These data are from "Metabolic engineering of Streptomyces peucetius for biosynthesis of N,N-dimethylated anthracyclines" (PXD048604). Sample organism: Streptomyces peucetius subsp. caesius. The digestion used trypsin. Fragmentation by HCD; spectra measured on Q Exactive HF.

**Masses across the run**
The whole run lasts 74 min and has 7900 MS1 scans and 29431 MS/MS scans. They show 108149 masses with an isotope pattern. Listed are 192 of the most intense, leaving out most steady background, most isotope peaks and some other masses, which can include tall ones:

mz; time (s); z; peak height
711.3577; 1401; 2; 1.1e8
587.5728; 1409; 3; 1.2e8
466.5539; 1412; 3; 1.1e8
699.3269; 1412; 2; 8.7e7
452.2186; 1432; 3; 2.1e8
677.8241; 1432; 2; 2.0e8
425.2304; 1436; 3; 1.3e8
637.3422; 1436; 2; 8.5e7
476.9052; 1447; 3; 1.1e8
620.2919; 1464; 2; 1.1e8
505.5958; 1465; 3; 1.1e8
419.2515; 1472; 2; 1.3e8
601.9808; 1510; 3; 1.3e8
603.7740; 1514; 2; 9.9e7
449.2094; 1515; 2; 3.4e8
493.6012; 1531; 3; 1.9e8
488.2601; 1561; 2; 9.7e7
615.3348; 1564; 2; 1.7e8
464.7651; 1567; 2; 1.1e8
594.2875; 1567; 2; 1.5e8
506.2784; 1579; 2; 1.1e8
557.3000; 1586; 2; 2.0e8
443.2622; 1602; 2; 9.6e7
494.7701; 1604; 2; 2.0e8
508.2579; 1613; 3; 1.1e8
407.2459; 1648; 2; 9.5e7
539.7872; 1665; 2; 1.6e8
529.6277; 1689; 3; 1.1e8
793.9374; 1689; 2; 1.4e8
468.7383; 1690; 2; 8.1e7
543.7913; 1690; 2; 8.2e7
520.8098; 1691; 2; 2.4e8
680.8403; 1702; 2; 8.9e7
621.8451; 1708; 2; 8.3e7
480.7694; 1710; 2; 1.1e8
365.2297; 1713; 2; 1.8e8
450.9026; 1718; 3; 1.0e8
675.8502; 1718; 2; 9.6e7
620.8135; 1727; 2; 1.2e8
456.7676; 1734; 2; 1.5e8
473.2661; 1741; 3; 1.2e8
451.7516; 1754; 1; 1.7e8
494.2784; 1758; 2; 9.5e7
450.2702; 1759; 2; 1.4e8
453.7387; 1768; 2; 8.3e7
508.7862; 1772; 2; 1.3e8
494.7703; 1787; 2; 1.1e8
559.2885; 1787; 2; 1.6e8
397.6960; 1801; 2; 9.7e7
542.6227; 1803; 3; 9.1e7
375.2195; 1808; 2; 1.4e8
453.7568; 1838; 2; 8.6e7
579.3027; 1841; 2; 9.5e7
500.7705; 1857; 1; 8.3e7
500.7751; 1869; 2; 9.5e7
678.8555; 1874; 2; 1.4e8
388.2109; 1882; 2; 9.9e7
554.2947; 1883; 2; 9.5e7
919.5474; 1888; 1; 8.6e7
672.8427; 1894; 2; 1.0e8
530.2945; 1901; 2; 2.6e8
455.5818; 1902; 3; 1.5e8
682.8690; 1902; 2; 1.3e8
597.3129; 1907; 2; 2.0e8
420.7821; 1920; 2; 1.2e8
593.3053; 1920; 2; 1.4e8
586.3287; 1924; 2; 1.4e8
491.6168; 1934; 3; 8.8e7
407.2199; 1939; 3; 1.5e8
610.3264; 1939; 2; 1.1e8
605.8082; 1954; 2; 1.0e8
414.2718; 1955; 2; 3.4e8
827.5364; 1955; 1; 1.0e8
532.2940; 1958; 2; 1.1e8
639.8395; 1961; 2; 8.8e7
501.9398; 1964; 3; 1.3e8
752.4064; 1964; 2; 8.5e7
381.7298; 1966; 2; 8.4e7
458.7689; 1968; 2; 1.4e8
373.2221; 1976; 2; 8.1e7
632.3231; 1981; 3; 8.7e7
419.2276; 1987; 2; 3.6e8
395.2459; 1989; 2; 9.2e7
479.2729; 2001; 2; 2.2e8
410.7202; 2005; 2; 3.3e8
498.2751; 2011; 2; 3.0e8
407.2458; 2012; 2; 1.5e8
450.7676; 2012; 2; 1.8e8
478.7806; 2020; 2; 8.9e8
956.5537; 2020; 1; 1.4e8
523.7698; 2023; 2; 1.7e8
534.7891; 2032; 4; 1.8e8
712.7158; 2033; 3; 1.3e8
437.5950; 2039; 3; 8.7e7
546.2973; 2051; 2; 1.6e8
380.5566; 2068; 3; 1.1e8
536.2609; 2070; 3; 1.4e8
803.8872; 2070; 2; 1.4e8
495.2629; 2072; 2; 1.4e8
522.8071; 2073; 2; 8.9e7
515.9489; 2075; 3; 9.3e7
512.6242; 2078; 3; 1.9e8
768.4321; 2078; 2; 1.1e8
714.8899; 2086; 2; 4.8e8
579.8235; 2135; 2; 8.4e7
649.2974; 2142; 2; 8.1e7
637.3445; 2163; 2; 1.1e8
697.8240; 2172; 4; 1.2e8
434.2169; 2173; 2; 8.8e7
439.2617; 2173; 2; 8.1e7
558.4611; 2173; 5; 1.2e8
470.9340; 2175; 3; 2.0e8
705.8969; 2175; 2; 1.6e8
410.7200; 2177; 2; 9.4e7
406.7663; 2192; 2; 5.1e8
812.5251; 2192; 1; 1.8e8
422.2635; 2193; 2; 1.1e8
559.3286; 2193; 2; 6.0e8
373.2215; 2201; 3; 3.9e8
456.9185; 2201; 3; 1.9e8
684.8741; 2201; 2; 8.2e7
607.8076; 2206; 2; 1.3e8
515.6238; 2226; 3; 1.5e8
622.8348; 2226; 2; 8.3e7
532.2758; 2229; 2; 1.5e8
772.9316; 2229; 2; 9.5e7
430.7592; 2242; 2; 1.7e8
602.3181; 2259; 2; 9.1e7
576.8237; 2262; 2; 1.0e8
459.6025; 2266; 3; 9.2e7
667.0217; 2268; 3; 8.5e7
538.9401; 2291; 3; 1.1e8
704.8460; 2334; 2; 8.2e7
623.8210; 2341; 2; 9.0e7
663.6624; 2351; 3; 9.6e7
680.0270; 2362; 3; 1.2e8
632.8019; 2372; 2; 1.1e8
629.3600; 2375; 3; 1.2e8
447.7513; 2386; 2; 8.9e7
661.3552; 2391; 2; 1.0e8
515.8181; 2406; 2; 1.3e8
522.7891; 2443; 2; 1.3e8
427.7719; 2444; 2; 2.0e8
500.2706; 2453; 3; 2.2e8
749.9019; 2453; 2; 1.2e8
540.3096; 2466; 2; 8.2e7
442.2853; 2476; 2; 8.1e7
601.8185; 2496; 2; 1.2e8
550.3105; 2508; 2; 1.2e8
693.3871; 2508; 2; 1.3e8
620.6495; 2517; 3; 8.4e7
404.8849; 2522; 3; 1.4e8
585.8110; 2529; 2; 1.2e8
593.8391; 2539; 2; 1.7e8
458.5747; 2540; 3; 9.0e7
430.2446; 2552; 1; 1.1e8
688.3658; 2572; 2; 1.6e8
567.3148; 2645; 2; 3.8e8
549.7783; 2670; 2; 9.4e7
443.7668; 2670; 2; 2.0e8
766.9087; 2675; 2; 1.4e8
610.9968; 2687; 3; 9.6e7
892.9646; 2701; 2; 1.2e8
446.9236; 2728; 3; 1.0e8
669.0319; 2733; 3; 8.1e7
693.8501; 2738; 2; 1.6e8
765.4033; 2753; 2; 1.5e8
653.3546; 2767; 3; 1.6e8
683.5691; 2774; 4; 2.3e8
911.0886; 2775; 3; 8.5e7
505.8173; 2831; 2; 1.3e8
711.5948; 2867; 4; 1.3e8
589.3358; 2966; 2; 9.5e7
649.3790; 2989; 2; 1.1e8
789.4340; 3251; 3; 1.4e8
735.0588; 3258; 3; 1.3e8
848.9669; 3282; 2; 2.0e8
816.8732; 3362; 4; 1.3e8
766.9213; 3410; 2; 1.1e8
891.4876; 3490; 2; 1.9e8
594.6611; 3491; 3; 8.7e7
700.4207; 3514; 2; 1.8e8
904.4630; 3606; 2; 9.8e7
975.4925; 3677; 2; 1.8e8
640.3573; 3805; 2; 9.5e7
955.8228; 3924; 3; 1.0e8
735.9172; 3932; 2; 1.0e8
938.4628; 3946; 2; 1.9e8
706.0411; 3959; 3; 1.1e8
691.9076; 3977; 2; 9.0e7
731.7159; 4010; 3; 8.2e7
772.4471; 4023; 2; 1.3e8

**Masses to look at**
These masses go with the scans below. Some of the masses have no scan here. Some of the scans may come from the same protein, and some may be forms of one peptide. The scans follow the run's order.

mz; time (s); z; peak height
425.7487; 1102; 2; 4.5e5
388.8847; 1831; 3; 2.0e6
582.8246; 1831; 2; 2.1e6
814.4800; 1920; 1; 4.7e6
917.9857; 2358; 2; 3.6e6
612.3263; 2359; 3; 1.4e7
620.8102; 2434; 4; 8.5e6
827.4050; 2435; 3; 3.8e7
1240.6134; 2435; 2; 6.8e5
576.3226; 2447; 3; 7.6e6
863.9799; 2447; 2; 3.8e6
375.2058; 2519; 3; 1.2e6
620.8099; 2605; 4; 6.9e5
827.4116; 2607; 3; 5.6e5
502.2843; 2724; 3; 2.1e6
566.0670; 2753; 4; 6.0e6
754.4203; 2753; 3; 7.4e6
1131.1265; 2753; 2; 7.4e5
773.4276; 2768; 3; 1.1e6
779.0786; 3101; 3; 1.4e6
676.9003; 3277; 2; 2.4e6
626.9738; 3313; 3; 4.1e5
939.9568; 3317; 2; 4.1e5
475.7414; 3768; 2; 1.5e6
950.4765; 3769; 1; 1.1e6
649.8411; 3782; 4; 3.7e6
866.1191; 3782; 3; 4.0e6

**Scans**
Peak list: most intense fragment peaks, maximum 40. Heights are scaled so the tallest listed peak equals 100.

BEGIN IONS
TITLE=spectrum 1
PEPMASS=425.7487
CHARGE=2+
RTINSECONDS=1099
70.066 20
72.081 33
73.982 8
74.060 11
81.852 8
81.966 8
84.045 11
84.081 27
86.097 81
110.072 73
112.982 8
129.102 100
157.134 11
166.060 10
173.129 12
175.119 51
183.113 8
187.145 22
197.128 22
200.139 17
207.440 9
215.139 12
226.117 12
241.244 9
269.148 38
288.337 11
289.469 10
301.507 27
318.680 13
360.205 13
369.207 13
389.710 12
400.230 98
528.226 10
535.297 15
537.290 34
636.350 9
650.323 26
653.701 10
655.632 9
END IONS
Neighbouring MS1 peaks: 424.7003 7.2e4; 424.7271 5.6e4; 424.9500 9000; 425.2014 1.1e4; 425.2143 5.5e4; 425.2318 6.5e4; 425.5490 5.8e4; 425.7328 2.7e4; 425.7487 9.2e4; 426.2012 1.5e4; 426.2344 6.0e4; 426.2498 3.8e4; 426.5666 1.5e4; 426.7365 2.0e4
Assigned peaks:
70.066  imm. P
72.081  imm. V
74.060  imm. T
84.045  imm. Q-NH3
86.097  imm. L/I
110.072  imm. H
175.119  y1
187.145  a2
197.128  b2-H2O
215.139  b2
226.117  int(PQ)
269.148  y4^2
318.680  y5^2
360.205  y6-H2O^2
369.207  y6^2
400.230  y3
537.290  y4
Call: LTVHPQR, 98%
Protein: LLM class F420-dependent oxidoreductase (OGH68_07025, A0ABY6I5U7)

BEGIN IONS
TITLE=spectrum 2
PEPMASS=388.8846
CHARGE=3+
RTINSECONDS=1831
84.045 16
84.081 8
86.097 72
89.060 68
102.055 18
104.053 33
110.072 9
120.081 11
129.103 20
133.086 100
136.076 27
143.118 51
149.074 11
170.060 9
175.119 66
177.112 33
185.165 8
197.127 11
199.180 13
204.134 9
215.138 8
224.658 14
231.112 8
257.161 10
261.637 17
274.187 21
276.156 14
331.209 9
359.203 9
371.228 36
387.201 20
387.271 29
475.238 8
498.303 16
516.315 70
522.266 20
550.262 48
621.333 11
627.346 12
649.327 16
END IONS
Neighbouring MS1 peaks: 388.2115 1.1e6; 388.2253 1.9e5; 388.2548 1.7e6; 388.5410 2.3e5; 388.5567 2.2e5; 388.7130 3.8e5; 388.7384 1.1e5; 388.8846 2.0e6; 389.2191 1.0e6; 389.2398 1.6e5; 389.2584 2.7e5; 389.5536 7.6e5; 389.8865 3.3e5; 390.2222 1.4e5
Assigned peaks:
84.045  imm. E-H2O
86.097  imm. L/I
102.055  imm. E
136.076  imm. Y
175.119  y1
257.161  y2-NH3
274.187  y2
359.203  a3
387.201  b3
387.271  y3
498.303  y4-H2O
516.315  y4
522.266  a4
550.262  b4
621.333  a5
649.327  b5
Call: TREYVEIVR, 99%
Protein: LLM class F420-dependent oxidoreductase (OGH68_07025, A0ABY6I5U7)

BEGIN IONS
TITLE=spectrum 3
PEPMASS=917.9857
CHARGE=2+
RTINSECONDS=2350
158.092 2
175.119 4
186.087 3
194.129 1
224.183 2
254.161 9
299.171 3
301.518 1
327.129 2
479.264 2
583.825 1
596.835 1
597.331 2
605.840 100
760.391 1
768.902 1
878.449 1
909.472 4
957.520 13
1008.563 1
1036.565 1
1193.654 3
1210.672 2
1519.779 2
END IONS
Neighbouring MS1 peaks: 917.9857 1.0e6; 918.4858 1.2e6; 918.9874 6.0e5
Assigned peaks:
158.092  a2
175.119  y1
186.087  b2
254.161  int(PR)
299.171  b3
327.129  int(PND)
479.264  y9^2
596.835  y11-H2O^2
597.331  y11-NH3^2
605.840  y11^2
760.391  y14-NH3^2
768.902  y14^2
878.449  b8
909.472  prec-NH3^2
957.520  y9
1193.654  y11-NH3
1210.672  y11
1519.779  y14-NH3
Call: NAIPNDPRPPMVTSGLR, 90%
Protein: Serine hydroxymethyltransferase (glyA, A0ABY6IC25)

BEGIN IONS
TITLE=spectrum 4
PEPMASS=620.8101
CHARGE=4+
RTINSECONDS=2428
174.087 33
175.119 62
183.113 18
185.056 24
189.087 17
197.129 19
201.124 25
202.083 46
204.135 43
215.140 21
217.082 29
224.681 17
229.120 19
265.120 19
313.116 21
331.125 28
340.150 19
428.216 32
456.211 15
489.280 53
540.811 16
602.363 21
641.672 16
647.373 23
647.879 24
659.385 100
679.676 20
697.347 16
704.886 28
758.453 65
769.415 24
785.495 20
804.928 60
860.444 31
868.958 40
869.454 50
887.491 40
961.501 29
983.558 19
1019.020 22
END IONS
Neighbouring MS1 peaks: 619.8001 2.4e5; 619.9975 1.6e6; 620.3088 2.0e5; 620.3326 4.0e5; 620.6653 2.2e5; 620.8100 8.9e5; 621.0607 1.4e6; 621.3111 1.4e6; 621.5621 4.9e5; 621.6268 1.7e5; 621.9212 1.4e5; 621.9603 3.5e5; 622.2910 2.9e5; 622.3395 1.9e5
Assigned peaks:
174.087  a2
175.119  y1
183.113  int(TV-H2O)
185.056  b2-NH3
189.087  int(SE-CO)
197.129  int(IT-H2O)
201.124  int(TV)
202.083  b2
215.140  int(IT)
217.082  int(SE)
229.120  int(LD)
313.116  b3-H2O
331.125  b3
489.280  y4
602.363  y5
647.373  y11^2
647.879  y11^2 isotope
659.385  y6
679.676  y18^3
704.886  y12^2
758.453  y7
769.415  y13^2
804.928  y14^2
860.444  y15-NH3^2
868.958  y15^2
869.454  y15^2 isotope
887.491  y8
961.501  y17^2
1019.020  y18^2
Call: NSELDGQQAEDRLHEVGITVNR, 99%
Protein: Serine hydroxymethyltransferase (glyA, A0ABY6IC25)

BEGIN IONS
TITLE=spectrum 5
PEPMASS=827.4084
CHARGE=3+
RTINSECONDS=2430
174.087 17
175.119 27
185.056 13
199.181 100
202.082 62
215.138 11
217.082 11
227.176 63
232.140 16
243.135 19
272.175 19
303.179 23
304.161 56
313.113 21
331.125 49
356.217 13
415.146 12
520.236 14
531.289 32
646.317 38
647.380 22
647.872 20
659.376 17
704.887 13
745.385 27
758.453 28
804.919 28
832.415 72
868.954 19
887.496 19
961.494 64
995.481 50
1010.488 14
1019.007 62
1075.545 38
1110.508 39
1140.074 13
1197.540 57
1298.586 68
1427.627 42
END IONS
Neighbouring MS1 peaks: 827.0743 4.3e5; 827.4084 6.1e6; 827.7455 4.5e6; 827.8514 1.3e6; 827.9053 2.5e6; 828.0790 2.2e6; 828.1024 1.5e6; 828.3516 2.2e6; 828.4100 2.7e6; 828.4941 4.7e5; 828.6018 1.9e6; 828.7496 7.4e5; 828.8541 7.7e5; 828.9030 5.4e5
The same neutral mass as scan 4, in a different charge state and at about the same time. The peaks in common include scan 4's y7, y8, y11^2, y12^2, y14^2, y15^2, y17^2 and y18^2.
Assigned peaks:
174.087  a2
175.119  y1
185.056  b2-NH3
202.082  b2
313.113  b3-H2O
331.125  b3
647.380  y11^2
659.376  y6
704.887  y12^2
758.453  y7
804.919  y14^2
868.954  y15^2
887.496  y8
961.494  y17^2
1010.488  y18-NH3^2
1019.007  y18^2
1075.545  y19^2
1140.074  y20^2
Call: NSELDGQQAEDRLHEVGITVNR, 99%
Protein: Serine hydroxymethyltransferase (glyA, A0ABY6IC25)

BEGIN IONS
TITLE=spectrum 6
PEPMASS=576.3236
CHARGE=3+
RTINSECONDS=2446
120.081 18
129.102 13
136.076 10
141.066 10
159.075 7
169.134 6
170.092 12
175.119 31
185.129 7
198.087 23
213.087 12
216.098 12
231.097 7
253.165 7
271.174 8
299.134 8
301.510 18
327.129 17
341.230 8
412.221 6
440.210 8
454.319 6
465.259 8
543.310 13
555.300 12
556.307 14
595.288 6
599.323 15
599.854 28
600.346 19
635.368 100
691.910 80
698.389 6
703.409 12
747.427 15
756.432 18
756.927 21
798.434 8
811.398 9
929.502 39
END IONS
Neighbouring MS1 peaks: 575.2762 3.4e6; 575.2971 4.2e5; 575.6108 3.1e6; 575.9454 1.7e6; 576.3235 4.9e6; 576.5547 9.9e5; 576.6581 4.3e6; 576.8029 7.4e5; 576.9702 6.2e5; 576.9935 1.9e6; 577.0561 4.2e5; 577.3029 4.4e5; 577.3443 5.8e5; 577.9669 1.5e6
Assigned peaks:
175.119  y1
185.129  int(LA)
198.087  b3-H2O
213.087  int(TE-H2O)
216.098  b3
231.097  int(TE)
271.174  y2-NH3
327.129  b4-H2O
341.230  int(ALR)
440.210  b5-H2O
465.259  y9^2
543.310  y10^2
599.854  y11^2
635.368  y12^2
691.910  y13^2
703.409  y7
747.427  y14-H2O^2
756.432  y14^2
756.927  y14^2 isotope
929.502  y9
Call: GGTELALRPEGTASVLR, 99%

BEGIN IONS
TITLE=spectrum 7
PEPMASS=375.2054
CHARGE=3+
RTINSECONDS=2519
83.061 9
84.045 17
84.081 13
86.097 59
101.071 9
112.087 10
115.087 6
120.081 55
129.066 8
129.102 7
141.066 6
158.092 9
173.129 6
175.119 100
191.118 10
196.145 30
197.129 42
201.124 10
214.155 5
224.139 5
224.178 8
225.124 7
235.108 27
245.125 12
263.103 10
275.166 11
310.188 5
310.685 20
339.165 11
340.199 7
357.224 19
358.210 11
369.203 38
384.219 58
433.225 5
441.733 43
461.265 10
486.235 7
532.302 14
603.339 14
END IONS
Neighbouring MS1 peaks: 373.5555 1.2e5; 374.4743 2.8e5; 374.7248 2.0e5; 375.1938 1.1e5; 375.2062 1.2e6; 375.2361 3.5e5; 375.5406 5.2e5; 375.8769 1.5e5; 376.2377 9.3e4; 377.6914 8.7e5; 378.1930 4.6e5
Assigned peaks:
84.045  imm. Q-NH3
86.097  imm. L/I
101.071  a1
112.087  imm. R-NH3
120.081  imm. F
158.092  y1-NH3
175.119  y1
214.155  a2
224.139  b2-H2O
225.124  b2-NH3
235.108  int(DF-CO)
263.103  int(DF)
275.166  y4^2
310.685  y5^2
339.165  b3-H2O
369.203  prec-H2O^3
384.219  y6^2
441.733  y7^2
461.265  y3-NH3
486.235  b4-H2O
532.302  y4-NH3
603.339  y5-NH3
Call: QLDFAAFRR, 99%
Protein: Serine hydroxymethyltransferase (glyA, A0ABY6IC25)

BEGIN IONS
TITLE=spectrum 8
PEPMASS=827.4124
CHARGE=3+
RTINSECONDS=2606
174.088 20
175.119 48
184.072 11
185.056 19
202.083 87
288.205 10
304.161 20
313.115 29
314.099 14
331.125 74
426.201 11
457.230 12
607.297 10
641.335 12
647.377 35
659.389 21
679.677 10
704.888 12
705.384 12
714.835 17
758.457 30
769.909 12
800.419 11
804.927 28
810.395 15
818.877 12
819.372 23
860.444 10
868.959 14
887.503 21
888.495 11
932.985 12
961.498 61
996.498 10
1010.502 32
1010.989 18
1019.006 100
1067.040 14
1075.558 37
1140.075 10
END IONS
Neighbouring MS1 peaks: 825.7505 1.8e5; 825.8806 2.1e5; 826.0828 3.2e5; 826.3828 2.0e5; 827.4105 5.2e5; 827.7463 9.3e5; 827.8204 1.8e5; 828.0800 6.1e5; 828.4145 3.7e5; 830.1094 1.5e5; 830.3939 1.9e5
The same neutral mass as scan 4, in a different charge state, but 3 min later. Recurring here: that scan's y7, y8, y11^2, y12^2, y14^2, y15^2, y17^2 and y18^2.
Assigned peaks:
174.088  a2
175.119  y1
184.072  b2-H2O
185.056  b2-NH3
202.083  b2
313.115  b3-H2O
314.099  b3-NH3
331.125  b3
426.201  b4-H2O
647.377  y11^2
659.389  y6
704.888  y12^2
705.384  y12^2 isotope
758.457  y7
804.927  y14^2
860.444  y15-NH3^2
868.959  y15^2
887.503  y8
932.985  y16^2
961.498  y17^2
1010.502  y18-NH3^2
1019.006  y18^2
1067.040  y19-NH3^2
1075.558  y19^2
1140.075  y20^2
Call: NSELDGQQAEDRLHEVGITVNR, 99%
Protein: Serine hydroxymethyltransferase (glyA, A0ABY6IC25)

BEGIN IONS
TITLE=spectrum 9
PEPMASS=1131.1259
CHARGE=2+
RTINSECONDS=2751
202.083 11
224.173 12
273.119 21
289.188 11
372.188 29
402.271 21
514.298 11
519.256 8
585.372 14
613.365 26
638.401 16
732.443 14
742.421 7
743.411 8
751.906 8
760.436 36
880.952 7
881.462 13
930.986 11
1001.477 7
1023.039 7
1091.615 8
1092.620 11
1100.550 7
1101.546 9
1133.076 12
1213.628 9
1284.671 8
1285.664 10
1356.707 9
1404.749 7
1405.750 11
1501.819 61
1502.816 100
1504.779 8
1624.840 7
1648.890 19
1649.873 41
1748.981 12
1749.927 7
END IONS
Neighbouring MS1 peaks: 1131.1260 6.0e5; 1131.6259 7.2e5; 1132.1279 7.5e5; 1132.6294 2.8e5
Assigned peaks:
224.173  b2-H2O
273.119  int(NSA)
289.188  y3
372.188  int(NSAV)
402.271  y4
514.298  b5
585.372  a6
613.365  b6
638.401  y6
732.443  a7
742.421  b7-H2O
743.411  b7-NH3
760.436  b7
880.952  b17^2
1091.615  y11
1092.620  y11 isotope
1284.671  b13
1285.664  b13 isotope
1404.749  y14
1405.750  y14 isotope
1501.819  y15
1502.816  y15 isotope
1648.890  y16
Call: KINSAVFPGQQGGPLEHVIAAK, 90%
Protein: Serine hydroxymethyltransferase (glyA, A0ABY6IC25)

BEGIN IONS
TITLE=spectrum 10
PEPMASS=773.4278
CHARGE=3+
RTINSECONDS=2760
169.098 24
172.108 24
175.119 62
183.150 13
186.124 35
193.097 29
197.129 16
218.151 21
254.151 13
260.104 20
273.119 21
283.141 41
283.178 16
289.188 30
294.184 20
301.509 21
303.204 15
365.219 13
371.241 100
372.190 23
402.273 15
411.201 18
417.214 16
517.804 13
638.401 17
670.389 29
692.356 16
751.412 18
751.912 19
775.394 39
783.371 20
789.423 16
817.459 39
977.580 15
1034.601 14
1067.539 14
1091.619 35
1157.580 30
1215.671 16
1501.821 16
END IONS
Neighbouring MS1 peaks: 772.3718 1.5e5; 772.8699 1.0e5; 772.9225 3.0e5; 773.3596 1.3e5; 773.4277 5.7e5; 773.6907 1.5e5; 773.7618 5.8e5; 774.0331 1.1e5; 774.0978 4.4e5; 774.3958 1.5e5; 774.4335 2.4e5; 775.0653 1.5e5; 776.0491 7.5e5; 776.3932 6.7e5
Assigned peaks:
218.151  y2
273.119  int(NSA)
283.141  int(PGQ)
289.188  y3
372.190  int(NSAV)
402.273  y4
411.201  int(PGQQ)
517.804  y10^2
638.401  y6
670.389  b6
751.412  y15^2
751.912  y15^2 isotope
817.459  b7
977.580  y9
1034.601  y10
1091.619  y11
1501.821  y15
Call: K[+57.0215]INSAVFPGQQGGPLEHVIAAK, 20%; alternatively [+57.0215]-KINSAVFPGQQGGPLEHVIAAK, 20%
Protein: Serine hydroxymethyltransferase (glyA, A0ABY6IC25), if the peptide is right

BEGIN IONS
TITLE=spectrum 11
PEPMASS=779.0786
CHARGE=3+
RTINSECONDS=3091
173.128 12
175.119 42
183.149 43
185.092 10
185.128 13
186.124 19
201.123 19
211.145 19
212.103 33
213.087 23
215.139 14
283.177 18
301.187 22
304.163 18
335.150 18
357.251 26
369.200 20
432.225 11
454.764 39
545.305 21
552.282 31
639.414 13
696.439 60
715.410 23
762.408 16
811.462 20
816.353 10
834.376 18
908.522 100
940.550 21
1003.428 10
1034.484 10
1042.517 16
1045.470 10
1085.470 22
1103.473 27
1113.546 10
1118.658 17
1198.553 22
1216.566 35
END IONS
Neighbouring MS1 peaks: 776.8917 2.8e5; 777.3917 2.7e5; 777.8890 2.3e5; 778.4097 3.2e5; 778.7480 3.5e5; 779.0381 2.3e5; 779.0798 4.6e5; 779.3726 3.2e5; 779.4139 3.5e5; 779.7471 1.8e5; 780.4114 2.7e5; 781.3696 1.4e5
Assigned peaks:
173.128  a2
183.149  int(LP-CO)
185.092  int(PD-CO)
186.124  int(GK)
201.123  b2
211.145  int(LP)
212.103  int(GPG)
213.087  int(PD)
215.139  int(TL)
283.177  int(PGK)
357.251  y3
454.764  y9^2
639.414  y6
696.439  y7
811.462  y8
816.353  b7
908.522  y9
1085.470  b9-H2O
1103.473  b9
1118.658  y11
1198.553  b10-H2O
1216.566  b10
Call: LSYEGEHWTLPLPDGPGKPIK isolated at M+1, 90%
Protein: LLM class F420-dependent oxidoreductase (OGH68_07025, A0ABY6I5U7)

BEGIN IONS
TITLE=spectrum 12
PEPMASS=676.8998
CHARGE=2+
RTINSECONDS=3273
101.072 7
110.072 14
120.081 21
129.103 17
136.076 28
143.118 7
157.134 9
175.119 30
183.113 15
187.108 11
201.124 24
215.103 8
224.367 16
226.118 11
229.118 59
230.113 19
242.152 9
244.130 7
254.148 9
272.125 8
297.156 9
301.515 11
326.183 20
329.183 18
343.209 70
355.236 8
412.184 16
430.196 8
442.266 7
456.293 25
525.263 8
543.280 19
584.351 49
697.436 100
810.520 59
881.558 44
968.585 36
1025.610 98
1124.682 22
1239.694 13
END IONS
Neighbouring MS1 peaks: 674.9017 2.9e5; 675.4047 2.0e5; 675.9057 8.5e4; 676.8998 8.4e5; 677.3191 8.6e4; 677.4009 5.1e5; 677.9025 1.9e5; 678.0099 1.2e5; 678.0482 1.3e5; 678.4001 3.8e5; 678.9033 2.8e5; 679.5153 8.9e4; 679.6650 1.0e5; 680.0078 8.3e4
Assigned peaks:
101.072  imm. Q
175.119  y1
187.108  int(DV-CO)
201.124  a2
215.103  int(DV)
226.118  int(VGS-H2O)
229.118  b2
242.152  int(LQ)
244.130  int(VGS)
272.125  int(DVG)
326.183  y3-NH3
329.183  int(GSAI)
343.209  y3
355.236  int(ILQ)
456.293  y4
525.263  b6-H2O
543.280  b6
584.351  y5
697.436  y6
810.520  y7
881.558  y8
968.585  y9
1025.610  y10
1124.682  y11
Call: IDVGSAILQIPAR, 99%
Protein: LLM class F420-dependent oxidoreductase (OGH68_07025, A0ABY6I5U7)

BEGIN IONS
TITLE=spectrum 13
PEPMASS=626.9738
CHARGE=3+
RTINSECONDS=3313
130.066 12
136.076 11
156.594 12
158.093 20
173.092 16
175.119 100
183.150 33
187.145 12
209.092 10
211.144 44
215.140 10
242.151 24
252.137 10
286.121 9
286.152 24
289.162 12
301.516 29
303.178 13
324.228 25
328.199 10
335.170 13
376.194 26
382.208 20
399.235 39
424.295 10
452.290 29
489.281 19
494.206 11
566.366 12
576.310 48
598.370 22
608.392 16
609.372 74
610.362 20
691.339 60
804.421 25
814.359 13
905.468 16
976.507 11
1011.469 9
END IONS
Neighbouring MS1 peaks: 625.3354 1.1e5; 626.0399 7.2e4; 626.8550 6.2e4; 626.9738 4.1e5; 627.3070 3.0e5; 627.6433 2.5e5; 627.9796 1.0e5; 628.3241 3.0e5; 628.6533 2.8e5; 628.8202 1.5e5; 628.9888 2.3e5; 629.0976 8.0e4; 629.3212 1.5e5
Assigned peaks:
158.093  y1-NH3
175.119  y1
209.092  b2-NH3
289.162  y3
376.194  y4
489.281  y5
576.310  y6
691.339  y7
804.421  y8
814.359  b8-H2O
905.468  y9
976.507  y10
Call: QPAMTAMTAATLDSLSGGR, 99%
Protein: LLM class F420-dependent oxidoreductase (OGH68_07025, A0ABY6I5U7)

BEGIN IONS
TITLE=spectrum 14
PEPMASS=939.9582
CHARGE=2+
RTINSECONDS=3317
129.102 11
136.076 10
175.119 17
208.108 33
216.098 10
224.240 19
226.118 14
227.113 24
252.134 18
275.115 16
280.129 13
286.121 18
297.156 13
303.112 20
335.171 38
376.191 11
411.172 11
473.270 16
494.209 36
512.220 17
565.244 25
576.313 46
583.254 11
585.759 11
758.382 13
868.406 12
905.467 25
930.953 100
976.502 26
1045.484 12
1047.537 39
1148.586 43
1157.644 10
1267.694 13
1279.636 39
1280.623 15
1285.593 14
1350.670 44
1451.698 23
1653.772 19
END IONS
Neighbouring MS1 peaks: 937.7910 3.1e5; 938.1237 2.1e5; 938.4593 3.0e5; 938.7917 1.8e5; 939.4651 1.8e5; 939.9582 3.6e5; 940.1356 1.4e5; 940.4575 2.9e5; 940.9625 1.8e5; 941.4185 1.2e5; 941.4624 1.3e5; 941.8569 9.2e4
Same neutral mass as scan 13, in a different charge state and at about the same time. Shared peaks include scan 13's y1, y4, y6, y9 and y10.
Assigned peaks:
175.119  y1
208.108  b2-H2O
226.118  b2
280.129  b3-NH3
297.156  b3
376.191  y4
411.172  b4-NH3
512.220  b5-NH3
576.313  y6
583.254  b6-NH3
905.467  y9
930.953  prec-H2O^2
976.502  y10
1047.537  y11
1148.586  y12
1279.636  y13
1285.593  b13-H2O
1350.670  y14
1451.698  y15
1653.772  y17
Call: QPAMTAMTAATLDSLSGGR, 99%
Protein: LLM class F420-dependent oxidoreductase (OGH68_07025, A0ABY6I5U7)

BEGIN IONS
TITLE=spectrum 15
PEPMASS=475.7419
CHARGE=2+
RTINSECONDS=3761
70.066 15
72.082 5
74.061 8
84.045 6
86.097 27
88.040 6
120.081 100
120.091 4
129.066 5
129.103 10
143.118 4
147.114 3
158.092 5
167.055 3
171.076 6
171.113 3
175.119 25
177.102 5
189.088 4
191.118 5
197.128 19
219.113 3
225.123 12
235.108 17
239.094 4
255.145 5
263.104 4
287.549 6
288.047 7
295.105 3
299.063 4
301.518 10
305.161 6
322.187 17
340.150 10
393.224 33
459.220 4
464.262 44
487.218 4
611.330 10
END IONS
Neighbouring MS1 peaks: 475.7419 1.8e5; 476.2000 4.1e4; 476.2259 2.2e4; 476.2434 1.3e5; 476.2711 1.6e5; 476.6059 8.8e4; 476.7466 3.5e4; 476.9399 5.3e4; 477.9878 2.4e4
Assigned peaks:
84.045  a1
86.097  imm. L/I
88.040  imm. D
120.081  imm. F
158.092  y1-NH3
175.119  y1
191.118  int(FA-CO)
197.128  a2
219.113  int(FA)
225.123  b2
235.108  int(DF-CO)
263.104  int(DF)
305.161  y2-NH3
322.187  y2
340.150  b3
393.224  y3
464.262  y4
487.218  b4
611.330  y5
Call: [-17.0265]-QLDFAAFR, 99%
Protein: Serine hydroxymethyltransferase (glyA, A0ABY6IC25)

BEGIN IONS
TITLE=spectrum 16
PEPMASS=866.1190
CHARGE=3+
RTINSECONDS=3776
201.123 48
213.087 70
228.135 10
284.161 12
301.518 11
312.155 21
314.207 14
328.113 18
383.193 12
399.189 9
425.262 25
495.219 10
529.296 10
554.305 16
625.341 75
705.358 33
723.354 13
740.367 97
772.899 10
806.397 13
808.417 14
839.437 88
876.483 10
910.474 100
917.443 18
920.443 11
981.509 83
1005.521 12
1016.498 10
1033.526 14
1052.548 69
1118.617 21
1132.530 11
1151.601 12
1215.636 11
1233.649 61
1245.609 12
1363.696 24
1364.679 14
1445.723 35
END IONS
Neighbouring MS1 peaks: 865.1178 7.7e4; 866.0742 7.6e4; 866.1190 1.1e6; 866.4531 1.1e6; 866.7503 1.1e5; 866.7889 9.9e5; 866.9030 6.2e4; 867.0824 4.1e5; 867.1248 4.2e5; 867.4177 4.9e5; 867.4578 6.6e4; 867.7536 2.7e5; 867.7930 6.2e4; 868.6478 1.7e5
Assigned peaks:
201.123  b2
213.087  int(DP)
228.135  int(LN)
312.155  int(PDV)
314.207  b3
328.113  int(DPD)
383.193  int(PDVA)
425.262  y3
495.219  int(HELD)
529.296  b5
554.305  y4
625.341  y5
705.358  int(PLHELD)
740.367  y6
772.899  b14^2
808.417  b15^2
839.437  y7
876.483  b8
910.474  y8
920.443  y17-H2O^2
981.509  y9
1052.548  y10
1118.617  b10
1151.601  y11
1215.636  b11-H2O
1233.649  b11
1363.696  y13
1445.723  b13
Call: SLLNTPLHELDPDVAAAVDAELHR, 99%
Protein: Serine hydroxymethyltransferase (glyA, A0ABY6IC25)

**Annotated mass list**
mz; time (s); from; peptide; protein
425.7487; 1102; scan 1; LTVHPQR; LLM class F420-dependent oxidoreductase (A0ABY6I5U7)
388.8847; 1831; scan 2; TREYVEIVR; LLM class F420-dependent oxidoreductase (A0ABY6I5U7)
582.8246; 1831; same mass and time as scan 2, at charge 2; TREYVEIVR; LLM class F420-dependent oxidoreductase (A0ABY6I5U7)
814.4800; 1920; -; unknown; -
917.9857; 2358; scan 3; NAIPNDPRPPMVTSGLR; glyA
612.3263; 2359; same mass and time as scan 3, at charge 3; NAIPNDPRPPMVTSGLR; glyA
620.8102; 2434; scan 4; NSELDGQQAEDRLHEVGITVNR; glyA
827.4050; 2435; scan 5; NSELDGQQAEDRLHEVGITVNR; glyA
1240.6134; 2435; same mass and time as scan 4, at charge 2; NSELDGQQAEDRLHEVGITVNR; glyA
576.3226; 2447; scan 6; GGTELALRPEGTASVLR; -
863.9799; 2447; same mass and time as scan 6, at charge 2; GGTELALRPEGTASVLR; -
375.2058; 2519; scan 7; QLDFAAFRR; glyA
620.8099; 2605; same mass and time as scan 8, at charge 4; NSELDGQQAEDRLHEVGITVNR; glyA
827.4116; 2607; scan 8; NSELDGQQAEDRLHEVGITVNR; glyA
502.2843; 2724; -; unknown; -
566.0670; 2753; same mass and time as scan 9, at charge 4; KINSAVFPGQQGGPLEHVIAAK; glyA
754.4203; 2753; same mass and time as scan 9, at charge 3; KINSAVFPGQQGGPLEHVIAAK; glyA
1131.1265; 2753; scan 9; KINSAVFPGQQGGPLEHVIAAK; glyA
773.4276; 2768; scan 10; K[+57.0215]INSAVFPGQQGGPLEHVIAAK (only a guess); glyA, if the peptide is right
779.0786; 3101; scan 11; LSYEGEHWTLPLPDGPGKPIK isolated at M+1; LLM class F420-dependent oxidoreductase (A0ABY6I5U7)
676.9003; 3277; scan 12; IDVGSAILQIPAR; LLM class F420-dependent oxidoreductase (A0ABY6I5U7)
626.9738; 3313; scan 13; QPAMTAMTAATLDSLSGGR; LLM class F420-dependent oxidoreductase (A0ABY6I5U7)
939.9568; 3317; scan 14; QPAMTAMTAATLDSLSGGR; LLM class F420-dependent oxidoreductase (A0ABY6I5U7)
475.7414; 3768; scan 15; [-17.0265]-QLDFAAFR; glyA
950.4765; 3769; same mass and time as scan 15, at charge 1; [-17.0265]-QLDFAAFR; glyA
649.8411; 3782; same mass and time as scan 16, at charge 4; SLLNTPLHELDPDVAAAVDAELHR; glyA
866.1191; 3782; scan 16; SLLNTPLHELDPDVAAAVDAELHR; glyA

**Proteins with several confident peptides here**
- Scans 1, 2, 11, 12, 13 and 14: 5 peptides of LLM class F420-dependent oxidoreductase (OGH68_07025, A0ABY6I5U7). These scans cover residues 57-88, 116-124 and 132-159 of its 349 residues.
- Scans 3, 4, 5, 7, 8, 9, 15 and 16: 6 peptides of Serine hydroxymethyltransferase (glyA, A0ABY6IC25). These scans cover residues 2-25, 181-189, 249-270 and 328-366 of its 419 residues. Scan 10 may belong here too.